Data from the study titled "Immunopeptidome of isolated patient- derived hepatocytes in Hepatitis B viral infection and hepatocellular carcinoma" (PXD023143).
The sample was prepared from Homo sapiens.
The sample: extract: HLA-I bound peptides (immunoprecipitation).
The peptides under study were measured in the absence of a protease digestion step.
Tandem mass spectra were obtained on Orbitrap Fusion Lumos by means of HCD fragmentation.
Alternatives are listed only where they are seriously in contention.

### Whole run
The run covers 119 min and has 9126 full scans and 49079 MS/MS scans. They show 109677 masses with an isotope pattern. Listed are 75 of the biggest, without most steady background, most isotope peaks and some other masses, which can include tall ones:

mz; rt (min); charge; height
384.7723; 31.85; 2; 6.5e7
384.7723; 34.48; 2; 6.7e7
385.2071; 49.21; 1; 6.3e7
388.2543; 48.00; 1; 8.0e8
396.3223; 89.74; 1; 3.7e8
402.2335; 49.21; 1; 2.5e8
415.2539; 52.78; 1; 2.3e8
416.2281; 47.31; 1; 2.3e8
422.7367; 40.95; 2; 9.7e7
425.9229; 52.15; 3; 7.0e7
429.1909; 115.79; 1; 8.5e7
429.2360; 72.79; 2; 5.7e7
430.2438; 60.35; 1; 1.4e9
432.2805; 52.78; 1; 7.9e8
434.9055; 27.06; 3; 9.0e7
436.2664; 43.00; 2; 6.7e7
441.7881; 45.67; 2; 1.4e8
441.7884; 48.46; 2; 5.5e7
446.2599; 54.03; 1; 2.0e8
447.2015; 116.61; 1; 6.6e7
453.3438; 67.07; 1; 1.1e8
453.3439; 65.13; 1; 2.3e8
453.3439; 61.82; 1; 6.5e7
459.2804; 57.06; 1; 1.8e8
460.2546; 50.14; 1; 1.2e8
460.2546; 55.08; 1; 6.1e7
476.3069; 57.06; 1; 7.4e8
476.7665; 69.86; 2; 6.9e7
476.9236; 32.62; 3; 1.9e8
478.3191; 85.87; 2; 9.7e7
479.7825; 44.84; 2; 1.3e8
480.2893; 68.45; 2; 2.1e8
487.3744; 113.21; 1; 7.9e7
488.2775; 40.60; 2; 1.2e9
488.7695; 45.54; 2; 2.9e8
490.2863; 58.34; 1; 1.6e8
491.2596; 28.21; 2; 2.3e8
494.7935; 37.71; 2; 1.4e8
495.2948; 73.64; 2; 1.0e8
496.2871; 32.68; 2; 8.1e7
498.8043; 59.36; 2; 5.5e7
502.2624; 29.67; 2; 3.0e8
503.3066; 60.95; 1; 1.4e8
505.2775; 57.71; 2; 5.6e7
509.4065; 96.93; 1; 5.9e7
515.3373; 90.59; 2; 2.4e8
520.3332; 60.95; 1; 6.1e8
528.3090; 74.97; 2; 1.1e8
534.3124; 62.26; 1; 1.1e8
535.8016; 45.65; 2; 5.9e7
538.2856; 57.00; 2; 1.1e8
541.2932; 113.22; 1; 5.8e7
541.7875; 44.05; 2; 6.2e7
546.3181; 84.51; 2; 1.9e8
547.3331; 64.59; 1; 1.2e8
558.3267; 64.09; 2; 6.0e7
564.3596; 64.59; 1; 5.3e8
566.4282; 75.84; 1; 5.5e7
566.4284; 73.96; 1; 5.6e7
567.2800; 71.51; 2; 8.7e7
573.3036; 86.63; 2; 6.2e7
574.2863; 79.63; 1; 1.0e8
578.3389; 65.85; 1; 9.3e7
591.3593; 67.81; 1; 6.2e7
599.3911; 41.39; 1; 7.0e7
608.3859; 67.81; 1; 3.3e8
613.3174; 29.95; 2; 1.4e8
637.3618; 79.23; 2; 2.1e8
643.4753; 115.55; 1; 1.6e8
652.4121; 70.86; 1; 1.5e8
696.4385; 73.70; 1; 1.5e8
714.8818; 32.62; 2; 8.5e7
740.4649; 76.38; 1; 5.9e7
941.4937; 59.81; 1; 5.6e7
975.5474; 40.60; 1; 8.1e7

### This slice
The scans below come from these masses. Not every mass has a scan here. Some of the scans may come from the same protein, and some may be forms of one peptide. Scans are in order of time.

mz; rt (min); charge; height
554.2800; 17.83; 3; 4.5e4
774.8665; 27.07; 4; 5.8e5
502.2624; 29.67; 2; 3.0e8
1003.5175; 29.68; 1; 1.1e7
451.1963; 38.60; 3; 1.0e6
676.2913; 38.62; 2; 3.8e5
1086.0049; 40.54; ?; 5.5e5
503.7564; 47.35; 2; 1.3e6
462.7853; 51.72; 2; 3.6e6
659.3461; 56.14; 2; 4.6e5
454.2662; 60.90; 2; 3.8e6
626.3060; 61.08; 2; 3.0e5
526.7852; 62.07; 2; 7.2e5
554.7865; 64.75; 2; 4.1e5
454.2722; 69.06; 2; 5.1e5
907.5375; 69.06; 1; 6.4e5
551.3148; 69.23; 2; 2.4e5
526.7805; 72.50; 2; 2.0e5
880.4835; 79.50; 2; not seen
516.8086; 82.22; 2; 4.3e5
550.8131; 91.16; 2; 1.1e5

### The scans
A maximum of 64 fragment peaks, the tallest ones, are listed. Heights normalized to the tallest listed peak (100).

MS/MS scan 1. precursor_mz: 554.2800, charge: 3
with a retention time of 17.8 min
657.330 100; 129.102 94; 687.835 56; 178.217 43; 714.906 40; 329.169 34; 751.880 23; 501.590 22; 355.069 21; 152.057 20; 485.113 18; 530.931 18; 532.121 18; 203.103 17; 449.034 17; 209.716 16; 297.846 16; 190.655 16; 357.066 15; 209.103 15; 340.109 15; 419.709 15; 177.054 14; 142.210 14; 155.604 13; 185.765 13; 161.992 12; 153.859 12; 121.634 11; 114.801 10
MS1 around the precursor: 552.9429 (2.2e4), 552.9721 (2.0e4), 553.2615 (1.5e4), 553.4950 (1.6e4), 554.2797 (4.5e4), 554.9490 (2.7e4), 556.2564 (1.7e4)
Proposed peptide: no peptide assigned

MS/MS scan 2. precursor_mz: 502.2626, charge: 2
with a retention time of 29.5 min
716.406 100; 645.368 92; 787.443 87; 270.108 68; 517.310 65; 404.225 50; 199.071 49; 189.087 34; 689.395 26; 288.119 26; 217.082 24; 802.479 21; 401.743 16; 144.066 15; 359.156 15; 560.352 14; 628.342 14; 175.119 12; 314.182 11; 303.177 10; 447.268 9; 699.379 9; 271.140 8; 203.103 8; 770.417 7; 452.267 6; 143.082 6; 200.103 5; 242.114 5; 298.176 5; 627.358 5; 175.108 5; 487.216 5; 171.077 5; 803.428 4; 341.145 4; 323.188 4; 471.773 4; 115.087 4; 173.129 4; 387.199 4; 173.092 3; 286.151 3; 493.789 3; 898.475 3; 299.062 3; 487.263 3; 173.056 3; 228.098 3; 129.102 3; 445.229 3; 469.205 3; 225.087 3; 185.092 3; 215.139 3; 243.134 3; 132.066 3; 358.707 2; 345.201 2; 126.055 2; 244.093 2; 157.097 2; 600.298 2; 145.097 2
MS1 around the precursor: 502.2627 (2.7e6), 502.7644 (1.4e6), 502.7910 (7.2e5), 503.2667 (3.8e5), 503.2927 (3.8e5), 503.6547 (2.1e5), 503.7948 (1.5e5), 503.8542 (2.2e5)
Proposed peptide: DTAAQITQR (secure, 99%)
Identified fragments:
175.119 → y1+
303.177 → y2+
404.225 → y3+
517.310 → y4+
645.368 → y5+
323.188 → y5++
716.406 → y6+
358.707 → y6++
787.443 → y7+
217.082 → b2+
288.119 → b3+
359.156 → b4+
487.216 → b5+
600.298 → b6+
286.151 → y2-NH3+
387.199 → y3-NH3+
627.358 → y5-H2O+
628.342 → y5-NH3+
314.182 → y5-H2O++
699.379 → y6-NH3+
770.417 → y7-NH3+
199.071 → b2-H2O+
270.108 → b3-H2O+
341.145 → b4-H2O+
469.205 → b5-H2O+
189.087 → a2+
115.087 → internal AA-CO
143.082 → internal AA
145.097 → internal TA-CO
173.092 → internal TA
200.103 → internal AQ
215.139 → internal IT
271.140 → internal AAQ

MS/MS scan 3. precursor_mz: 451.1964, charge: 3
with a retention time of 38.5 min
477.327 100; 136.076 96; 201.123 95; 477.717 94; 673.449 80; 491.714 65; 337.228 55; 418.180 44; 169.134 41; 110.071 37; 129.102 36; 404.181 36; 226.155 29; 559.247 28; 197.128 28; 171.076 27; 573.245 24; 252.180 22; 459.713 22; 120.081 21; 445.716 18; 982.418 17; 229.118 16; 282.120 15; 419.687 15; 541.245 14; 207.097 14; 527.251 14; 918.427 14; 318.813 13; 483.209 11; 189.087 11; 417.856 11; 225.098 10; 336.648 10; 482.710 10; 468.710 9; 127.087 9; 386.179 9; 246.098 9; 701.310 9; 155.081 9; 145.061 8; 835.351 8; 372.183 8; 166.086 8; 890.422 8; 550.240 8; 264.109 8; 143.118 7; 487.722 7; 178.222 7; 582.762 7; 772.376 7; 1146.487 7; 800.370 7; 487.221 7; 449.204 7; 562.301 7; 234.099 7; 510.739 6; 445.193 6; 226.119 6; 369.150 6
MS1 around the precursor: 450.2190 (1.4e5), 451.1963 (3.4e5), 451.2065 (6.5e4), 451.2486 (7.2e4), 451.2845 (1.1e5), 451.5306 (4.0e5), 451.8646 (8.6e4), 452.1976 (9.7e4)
Proposed peptide: GSHSM(ox)RYFYTS (secure, 99%)
Identified fragments:
207.097 → y2+
145.061 → b2+
282.120 → b3+
369.150 → b4+
336.648 → b6++
835.351 → b7+
418.180 → b7++
982.418 → b8+
491.714 → b8++
573.245 → b9++
189.087 → y2-H2O+
264.109 → b3-H2O+
918.427 → b8-CH4SO+
482.710 → b8-H2O++
445.193 → precursor-H2O+++
110.071 → immonium H
120.081 → immonium F
136.076 → immonium Y
483.209 → b8-H2O++ 13C

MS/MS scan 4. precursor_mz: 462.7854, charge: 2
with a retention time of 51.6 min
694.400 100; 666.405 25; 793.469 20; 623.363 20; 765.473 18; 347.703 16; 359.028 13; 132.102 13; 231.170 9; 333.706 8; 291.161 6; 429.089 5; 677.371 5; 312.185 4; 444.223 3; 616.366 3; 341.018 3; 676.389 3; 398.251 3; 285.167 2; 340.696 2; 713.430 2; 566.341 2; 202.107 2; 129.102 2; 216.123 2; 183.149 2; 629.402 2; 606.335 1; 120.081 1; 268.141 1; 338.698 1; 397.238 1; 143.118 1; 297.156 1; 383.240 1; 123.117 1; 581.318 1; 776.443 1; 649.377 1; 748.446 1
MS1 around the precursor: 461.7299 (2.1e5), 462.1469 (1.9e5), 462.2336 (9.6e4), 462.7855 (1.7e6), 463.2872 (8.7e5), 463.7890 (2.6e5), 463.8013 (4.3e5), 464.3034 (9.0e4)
Proposed peptide: QRIPAGAVL (secure, 99%)
Identified fragments:
132.102 → y1+
231.170 → y2+
285.167 → b2+
398.251 → b3+
566.341 → b5+
623.363 → b6+
312.185 → b6++
694.400 → b7+
347.703 → b7++
793.469 → b8+
397.238 → b8++
268.141 → b2-NH3+
606.335 → b6-NH3+
676.389 → b7-H2O+
677.371 → b7-NH3+
338.698 → b7-H2O++
776.443 → b8-NH3+
666.405 → a7+
765.473 → a8+
297.156 → internal PAGA

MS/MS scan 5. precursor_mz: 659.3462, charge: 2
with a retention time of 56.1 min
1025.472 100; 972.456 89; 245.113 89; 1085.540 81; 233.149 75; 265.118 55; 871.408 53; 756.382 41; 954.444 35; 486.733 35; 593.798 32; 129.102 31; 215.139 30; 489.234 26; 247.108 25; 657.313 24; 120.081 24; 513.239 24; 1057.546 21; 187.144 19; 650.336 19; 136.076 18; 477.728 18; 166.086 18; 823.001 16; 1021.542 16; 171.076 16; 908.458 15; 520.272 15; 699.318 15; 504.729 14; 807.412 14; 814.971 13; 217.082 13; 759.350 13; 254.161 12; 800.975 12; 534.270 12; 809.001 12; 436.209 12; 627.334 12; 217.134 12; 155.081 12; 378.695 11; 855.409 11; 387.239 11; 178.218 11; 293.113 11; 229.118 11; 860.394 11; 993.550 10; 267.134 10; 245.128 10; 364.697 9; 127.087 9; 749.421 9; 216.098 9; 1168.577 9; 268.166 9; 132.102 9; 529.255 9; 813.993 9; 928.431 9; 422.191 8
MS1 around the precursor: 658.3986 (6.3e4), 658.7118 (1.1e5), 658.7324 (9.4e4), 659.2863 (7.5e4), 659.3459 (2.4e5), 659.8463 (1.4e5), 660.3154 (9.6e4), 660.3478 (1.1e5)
Proposed peptide: RPM(ox)QQVDTLTL (secure, 99%)
Identified fragments:
132.102 → y1+
233.149 → y2+
254.161 → b2+
529.255 → b4+
657.313 → b5+
756.382 → b6+
378.695 → b6++
871.408 → b7+
436.209 → b7++
972.456 → b8+
486.733 → b8++
1085.540 → b9+
593.798 → b10++
215.139 → y2-H2O+
807.412 → b7-CH4SO+
908.458 → b8-CH4SO+
954.444 → b8-H2O+
477.728 → b8-H2O++
1021.542 → b9-CH4SO+
534.270 → b9-H2O++
1168.577 → b10-H2O+
1057.546 → a9+
650.336 → precursor-H2O++
217.082 → internal DT

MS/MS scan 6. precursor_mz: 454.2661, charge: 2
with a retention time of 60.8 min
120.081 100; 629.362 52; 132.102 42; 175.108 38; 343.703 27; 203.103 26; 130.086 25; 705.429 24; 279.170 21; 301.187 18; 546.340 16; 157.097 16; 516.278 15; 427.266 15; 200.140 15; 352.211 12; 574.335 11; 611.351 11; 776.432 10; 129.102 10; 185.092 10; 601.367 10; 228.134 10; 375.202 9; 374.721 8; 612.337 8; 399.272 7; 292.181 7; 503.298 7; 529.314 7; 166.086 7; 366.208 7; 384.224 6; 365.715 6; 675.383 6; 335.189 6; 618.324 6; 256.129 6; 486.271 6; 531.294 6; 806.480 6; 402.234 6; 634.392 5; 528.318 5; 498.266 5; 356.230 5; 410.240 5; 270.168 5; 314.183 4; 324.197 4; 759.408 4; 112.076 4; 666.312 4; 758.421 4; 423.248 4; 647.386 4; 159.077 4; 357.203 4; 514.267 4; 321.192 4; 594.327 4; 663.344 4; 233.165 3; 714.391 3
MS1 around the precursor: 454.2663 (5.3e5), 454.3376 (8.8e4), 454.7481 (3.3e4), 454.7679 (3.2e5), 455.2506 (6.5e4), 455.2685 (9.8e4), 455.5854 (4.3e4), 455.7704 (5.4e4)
Proposed peptide: TTAKNLFL (secure, 99%)
Identified fragments:
132.102 → y1+
279.170 → y2+
634.392 → y5+
705.429 → y6+
806.480 → y7+
203.103 → b2+
402.234 → b4+
516.278 → b5+
629.362 → b6+
776.432 → b7+
185.092 → b2-H2O+
256.129 → b3-H2O+
384.224 → b4-H2O+
498.266 → b5-H2O+
611.351 → b6-H2O+
612.337 → b6-NH3+
758.421 → b7-H2O+
759.408 → b7-NH3+
175.108 → a2+
601.367 → a6+
200.140 → internal AK
228.134 → internal NL
301.187 → internal TAK
314.183 → internal AKN
356.230 → internal KNL
375.202 → internal NLF
427.266 → internal AKNL
503.298 → internal KNLF
120.081 → immonium F

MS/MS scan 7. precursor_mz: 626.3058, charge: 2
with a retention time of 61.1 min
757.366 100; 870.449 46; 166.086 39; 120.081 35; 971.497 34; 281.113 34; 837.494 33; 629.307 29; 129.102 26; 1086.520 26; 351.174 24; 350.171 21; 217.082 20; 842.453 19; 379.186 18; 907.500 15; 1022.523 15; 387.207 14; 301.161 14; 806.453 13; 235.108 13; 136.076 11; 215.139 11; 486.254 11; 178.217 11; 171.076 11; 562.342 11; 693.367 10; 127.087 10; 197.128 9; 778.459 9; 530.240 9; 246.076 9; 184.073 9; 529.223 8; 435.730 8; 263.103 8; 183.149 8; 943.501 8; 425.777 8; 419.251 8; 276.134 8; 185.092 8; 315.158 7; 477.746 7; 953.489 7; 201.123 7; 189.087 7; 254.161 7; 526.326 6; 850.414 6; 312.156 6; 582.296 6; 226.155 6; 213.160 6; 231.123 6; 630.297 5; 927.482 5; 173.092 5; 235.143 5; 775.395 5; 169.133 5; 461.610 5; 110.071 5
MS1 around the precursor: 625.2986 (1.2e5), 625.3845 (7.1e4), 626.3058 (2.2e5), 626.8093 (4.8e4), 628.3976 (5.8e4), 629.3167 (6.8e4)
Proposed peptide: RPM(ox)EVQLTDF (secure, 99%)
Identified fragments:
166.086 → y1+
281.113 → y2+
254.161 → b2+
530.240 → b4+
629.307 → b5+
315.158 → b5++
757.366 → b6+
379.186 → b6++
870.449 → b7+
435.730 → b7++
971.497 → b8+
486.254 → b8++
1086.520 → b9+
263.103 → y2-H2O+
693.367 → b6-CH4SO+
806.453 → b7-CH4SO+
907.500 → b8-CH4SO+
953.489 → b8-H2O+
1022.523 → b9-CH4SO+
842.453 → a7+
943.501 → a8+
189.087 → internal TD-CO
197.128 → internal LT-H2O
215.139 → internal LT
217.082 → internal TD
120.081 → immonium F

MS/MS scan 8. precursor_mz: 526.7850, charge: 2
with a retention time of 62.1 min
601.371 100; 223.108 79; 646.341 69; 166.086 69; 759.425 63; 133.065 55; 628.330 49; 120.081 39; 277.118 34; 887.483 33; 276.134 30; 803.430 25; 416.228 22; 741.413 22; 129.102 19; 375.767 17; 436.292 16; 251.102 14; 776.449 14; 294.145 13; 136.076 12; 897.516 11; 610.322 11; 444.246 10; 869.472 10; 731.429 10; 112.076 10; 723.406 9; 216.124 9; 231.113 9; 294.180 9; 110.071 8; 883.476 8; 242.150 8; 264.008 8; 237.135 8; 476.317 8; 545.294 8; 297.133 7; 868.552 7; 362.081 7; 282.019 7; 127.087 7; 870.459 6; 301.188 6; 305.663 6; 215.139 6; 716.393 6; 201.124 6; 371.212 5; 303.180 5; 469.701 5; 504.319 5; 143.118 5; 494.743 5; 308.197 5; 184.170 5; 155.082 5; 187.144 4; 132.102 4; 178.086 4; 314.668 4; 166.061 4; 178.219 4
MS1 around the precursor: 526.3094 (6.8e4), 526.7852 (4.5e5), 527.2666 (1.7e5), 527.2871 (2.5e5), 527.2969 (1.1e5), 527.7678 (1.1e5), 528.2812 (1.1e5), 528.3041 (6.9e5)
Proposed peptide: KSLDTTLQF (secure, 99%)
Identified fragments:
166.086 → y1+
294.145 → y2+
444.246 → b4+
545.294 → b5+
646.341 → b6+
759.425 → b7+
887.483 → b8+
276.134 → y2-H2O+
277.118 → y2-NH3+
628.330 → b6-H2O+
314.668 → b6-H2O++
741.413 → b7-H2O+
371.212 → b7-H2O++
869.472 → b8-H2O+
870.459 → b8-NH3+
731.429 → a7+
187.144 → internal TL-CO
201.124 → internal SL
215.139 → internal TL
242.150 → internal LQ
120.081 → immonium F

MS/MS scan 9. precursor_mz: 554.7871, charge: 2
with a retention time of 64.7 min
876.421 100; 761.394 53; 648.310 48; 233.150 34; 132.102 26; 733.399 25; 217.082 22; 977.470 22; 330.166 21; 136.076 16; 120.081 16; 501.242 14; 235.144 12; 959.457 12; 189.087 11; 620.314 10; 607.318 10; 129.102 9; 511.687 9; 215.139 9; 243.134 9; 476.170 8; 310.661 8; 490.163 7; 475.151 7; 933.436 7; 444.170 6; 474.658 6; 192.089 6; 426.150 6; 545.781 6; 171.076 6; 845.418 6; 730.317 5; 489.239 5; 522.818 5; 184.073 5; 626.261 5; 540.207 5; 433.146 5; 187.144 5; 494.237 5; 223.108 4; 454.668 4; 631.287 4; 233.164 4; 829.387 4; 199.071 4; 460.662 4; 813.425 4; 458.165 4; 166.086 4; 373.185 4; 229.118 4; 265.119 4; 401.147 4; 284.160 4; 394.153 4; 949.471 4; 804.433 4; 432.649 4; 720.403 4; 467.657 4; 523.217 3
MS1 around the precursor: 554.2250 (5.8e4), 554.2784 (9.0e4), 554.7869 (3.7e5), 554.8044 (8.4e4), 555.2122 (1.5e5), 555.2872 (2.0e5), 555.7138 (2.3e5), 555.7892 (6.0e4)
Proposed peptide: TRDQFLDTL (secure, 98%)
Identified fragments:
132.102 → y1+
233.150 → y2+
373.185 → b3+
501.242 → b4+
648.310 → b5+
761.394 → b6+
876.421 → b7+
977.470 → b8+
489.239 → b8++
215.139 → y2-H2O+
330.166 → y3-H2O+
631.287 → b5-NH3+
959.457 → b8-H2O+
620.314 → a5+
733.399 → a6+
949.471 → a8+
545.781 → precursor-H2O++
189.087 → internal DT-CO
199.071 → internal DT-H2O
217.082 → internal DT
229.118 → internal LD
120.081 → immonium F

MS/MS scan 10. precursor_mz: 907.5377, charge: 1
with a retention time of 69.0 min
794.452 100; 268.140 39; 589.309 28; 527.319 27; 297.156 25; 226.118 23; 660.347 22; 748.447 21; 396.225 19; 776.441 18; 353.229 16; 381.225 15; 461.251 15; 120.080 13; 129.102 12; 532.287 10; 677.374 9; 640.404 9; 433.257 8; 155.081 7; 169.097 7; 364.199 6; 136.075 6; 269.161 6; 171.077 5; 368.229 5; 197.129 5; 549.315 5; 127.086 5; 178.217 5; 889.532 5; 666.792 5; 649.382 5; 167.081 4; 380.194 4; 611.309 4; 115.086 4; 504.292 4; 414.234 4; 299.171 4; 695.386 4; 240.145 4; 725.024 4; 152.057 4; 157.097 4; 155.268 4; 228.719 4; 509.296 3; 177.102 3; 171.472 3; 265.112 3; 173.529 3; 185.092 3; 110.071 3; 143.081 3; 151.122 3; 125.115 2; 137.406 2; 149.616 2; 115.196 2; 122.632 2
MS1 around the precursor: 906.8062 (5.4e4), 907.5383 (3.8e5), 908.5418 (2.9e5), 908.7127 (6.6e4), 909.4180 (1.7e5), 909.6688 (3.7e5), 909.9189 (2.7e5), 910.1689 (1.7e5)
Against scan 4, this peptide measures about 17.03 Da lighter. Moved by the same mass: scan 4's b2+ to 268.140, b3+ to 381.225, b5+ to 549.315, b7+ to 677.374, b8+ to 776.441.
Proposed peptide: (pyro)-QRIPAGAVL (secure, 99%)
Identified fragments:
527.319 → y6+
640.404 → y7+
268.140 → b2+
381.225 → b3+
549.315 → b5+
677.374 → b7+
776.441 → b8+
461.251 → b4-NH3+
532.287 → b5-NH3+
589.309 → b6-NH3+
660.347 → b7-NH3+
240.145 → a2+
353.229 → a3+
649.382 → a7+
748.447 → a8+
889.532 → precursor-H2O+
226.118 → internal PAG
297.156 → internal PAGA
299.171 → internal AGAV
396.225 → internal PAGAV

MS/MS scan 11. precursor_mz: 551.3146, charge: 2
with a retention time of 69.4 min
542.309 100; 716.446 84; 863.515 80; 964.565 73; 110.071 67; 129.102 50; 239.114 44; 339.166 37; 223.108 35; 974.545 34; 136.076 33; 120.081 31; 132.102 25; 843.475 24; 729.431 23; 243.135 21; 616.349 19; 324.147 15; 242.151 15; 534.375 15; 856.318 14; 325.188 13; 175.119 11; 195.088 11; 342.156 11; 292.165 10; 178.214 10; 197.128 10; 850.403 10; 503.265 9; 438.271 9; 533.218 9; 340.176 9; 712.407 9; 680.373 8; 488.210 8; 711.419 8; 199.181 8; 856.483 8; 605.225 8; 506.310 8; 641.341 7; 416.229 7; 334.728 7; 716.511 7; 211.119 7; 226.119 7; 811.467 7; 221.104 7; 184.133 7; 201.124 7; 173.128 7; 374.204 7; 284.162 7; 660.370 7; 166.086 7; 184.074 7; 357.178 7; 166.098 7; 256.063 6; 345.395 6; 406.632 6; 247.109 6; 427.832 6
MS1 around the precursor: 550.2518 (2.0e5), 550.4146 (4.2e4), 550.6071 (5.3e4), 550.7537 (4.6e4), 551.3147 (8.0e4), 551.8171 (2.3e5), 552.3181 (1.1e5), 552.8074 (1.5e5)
Proposed peptide: HTFPLFAIR (secure, 99%)
Identified fragments:
175.119 → y1+
506.310 → y4+
716.446 → y6+
863.515 → y7+
964.565 → y8+
239.114 → b2+
221.104 → b2-H2O+
211.119 → a2+
542.309 → precursor-H2O++
110.071 → immonium H
120.081 → immonium F

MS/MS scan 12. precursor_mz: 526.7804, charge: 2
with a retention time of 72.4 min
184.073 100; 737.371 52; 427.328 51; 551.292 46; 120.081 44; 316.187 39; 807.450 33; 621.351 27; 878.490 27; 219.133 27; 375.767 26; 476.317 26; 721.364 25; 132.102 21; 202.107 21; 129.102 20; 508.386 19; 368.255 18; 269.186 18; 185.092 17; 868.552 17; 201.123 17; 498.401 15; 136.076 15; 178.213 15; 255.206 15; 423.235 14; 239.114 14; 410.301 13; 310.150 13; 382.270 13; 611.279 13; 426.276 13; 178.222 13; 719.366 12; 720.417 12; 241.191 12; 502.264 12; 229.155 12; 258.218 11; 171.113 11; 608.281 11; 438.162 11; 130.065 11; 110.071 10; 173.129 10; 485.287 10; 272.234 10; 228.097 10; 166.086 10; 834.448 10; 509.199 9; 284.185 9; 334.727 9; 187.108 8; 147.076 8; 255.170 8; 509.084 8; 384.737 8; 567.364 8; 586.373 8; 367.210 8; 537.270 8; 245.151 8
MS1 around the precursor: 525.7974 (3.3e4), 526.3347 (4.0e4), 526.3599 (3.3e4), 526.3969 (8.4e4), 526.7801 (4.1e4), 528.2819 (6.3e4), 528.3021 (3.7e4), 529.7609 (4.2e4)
Proposed peptide: THALQWPSL (secure, 99%)
Identified fragments:
132.102 → y1+
219.133 → y2+
316.187 → y3+
502.264 → y4+
239.114 → b2+
310.150 → b3+
423.235 → b4+
551.292 → b5+
737.371 → b6+
201.123 → y2-H2O+
719.366 → b6-H2O+
110.071 → immonium H

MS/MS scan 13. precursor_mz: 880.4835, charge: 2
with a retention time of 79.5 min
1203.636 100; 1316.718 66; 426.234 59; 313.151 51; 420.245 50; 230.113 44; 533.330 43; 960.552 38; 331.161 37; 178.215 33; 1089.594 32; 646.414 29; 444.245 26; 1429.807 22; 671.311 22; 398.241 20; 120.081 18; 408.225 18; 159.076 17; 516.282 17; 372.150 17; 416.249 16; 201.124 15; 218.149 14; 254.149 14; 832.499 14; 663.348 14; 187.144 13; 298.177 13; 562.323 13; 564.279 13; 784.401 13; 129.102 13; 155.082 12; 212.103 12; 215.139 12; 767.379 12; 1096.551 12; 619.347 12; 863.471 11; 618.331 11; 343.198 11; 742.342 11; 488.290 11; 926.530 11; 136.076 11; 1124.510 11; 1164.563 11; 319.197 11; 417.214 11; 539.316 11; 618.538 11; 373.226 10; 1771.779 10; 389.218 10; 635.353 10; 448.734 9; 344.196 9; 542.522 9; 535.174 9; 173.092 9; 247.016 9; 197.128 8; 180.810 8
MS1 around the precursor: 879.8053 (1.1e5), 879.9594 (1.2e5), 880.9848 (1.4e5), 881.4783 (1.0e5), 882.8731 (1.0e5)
Proposed peptide: TGATLINEQWLLTTAK (secure, 99%)
Identified fragments:
218.149 → y2+
319.197 → y3+
420.245 → y4+
533.330 → y5+
646.414 → y6+
832.499 → y7+
960.552 → y8+
1089.594 → y9+
1203.636 → y10+
1316.718 → y11+
1429.807 → y12+
159.076 → b2+
230.113 → b3+
331.161 → b4+
444.245 → b5+
129.102 → y1-H2O+
201.124 → y2-NH3+
212.103 → b3-H2O+
313.151 → b4-H2O+
426.234 → b5-H2O+
539.316 → b6-H2O+
1096.551 → b10-H2O+
416.249 → a5+
155.082 → internal AT-H2O
173.092 → internal AT
187.144 → internal TL-CO
197.128 → internal TL-H2O
215.139 → internal TL
343.198 → internal GATL
372.150 → internal NEQ

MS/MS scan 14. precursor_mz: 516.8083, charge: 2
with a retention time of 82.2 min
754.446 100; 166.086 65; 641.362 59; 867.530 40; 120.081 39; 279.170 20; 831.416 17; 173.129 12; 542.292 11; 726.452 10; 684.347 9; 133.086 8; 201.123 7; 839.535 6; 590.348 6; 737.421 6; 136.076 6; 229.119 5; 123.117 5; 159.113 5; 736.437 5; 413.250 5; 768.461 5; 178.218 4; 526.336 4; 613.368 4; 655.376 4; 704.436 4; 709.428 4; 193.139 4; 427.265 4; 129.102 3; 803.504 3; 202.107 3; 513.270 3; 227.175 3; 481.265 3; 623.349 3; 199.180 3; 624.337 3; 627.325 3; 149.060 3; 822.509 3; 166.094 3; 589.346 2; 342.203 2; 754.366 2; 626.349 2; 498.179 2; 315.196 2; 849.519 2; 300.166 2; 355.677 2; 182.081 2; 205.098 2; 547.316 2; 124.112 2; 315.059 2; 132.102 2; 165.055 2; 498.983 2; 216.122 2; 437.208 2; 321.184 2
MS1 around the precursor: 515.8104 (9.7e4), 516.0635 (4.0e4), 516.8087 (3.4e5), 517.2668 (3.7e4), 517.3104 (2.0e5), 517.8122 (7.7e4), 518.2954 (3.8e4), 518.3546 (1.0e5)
Proposed peptide: KGNLEVLLF (secure, 99%)
Identified fragments:
166.086 → y1+
279.170 → y2+
300.166 → b3+
413.250 → b4+
542.292 → b5+
641.362 → b6+
321.184 → b6++
754.446 → b7+
867.530 → b8+
623.349 → b6-H2O+
624.337 → b6-NH3+
736.437 → b7-H2O+
737.421 → b7-NH3+
849.519 → b8-H2O+
613.368 → a6+
726.452 → a7+
839.535 → a8+
199.180 → internal LL-CO
201.123 → internal EV-CO
227.175 → internal LL
229.119 → internal EV
342.203 → internal LEV
120.081 → immonium F

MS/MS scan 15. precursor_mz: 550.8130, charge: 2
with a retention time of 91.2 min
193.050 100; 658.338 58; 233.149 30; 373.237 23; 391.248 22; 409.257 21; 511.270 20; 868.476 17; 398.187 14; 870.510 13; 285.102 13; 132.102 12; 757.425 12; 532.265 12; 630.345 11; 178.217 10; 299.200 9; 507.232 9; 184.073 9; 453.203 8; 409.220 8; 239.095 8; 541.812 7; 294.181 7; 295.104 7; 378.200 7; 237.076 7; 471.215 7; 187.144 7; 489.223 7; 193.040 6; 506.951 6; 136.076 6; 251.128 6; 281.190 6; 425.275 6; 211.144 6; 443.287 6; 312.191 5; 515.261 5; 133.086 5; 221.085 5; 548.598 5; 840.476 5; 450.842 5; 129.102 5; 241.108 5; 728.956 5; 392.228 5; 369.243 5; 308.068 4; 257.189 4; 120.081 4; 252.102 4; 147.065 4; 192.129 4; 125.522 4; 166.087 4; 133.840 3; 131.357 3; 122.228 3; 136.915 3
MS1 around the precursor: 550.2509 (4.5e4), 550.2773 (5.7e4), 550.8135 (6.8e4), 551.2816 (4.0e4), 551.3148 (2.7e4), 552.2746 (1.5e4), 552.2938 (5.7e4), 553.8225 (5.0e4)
Proposed peptide: M(ox)HLLFPLTL (secure, 99%)
Identified fragments:
132.102 → y1+
233.149 → y2+
443.287 → y4+
285.102 → b2+
398.187 → b3+
511.270 → b4+
658.338 → b5+
378.200 → b6++
868.476 → b7+
425.275 → y4-H2O+
630.345 → a5+
840.476 → a7+
541.812 → precursor-H2O++
294.181 → internal PLT-H2O
312.191 → internal PLT
120.081 → immonium F

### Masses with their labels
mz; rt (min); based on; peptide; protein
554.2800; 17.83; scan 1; unlabelled; -
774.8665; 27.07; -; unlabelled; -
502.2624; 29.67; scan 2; DTAAQITQR; HLA-B (or a close relative)
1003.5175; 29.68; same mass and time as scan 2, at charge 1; DTAAQITQR; HLA-B (or a close relative)
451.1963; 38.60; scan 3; GSHSM(ox)RYFYTS; HLA-B
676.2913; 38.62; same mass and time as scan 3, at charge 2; GSHSM(ox)RYFYTS; HLA-B
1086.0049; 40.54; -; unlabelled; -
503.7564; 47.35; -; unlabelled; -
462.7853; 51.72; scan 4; QRIPAGAVL; TBXAS1
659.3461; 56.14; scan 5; RPM(ox)QQVDTLTL; FBXO38
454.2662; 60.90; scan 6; TTAKNLFL; HP (or a close relative)
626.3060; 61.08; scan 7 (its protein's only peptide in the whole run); RPM(ox)EVQLTDF; GCLC (rests on one peptide)
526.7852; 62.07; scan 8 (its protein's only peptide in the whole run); KSLDTTLQF; VAV1 (rests on one peptide)
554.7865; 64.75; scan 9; TRDQFLDTL; NCAPD2
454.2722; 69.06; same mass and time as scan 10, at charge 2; (pyro)-QRIPAGAVL; TBXAS1
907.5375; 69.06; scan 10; (pyro)-QRIPAGAVL; TBXAS1
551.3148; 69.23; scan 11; HTFPLFAIR; SYVN1
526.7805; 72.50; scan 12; THALQWPSL; RBBP7
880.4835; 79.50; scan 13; TGATLINEQWLLTTAK; HP (or a close relative)
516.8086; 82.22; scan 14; KGNLEVLLF; SPTBN1 (or a close relative)
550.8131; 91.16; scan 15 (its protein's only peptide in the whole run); M(ox)HLLFPLTL; TMEM59 (rests on one peptide)

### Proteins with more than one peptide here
- Scans 2 and 3: 2 peptides of HLA class I histocompatibility antigen, B alpha chain (HLA-B, P01889). These scans cover residues 25-35 and 161-169 of its 362 residues. 1 of the peptides could also come from a close relative.
- Scans 6 and 13: 2 peptides of Haptoglobin (HP, P00738). These scans cover residues 187-206 of its 406 residues. Each could also come from a close relative.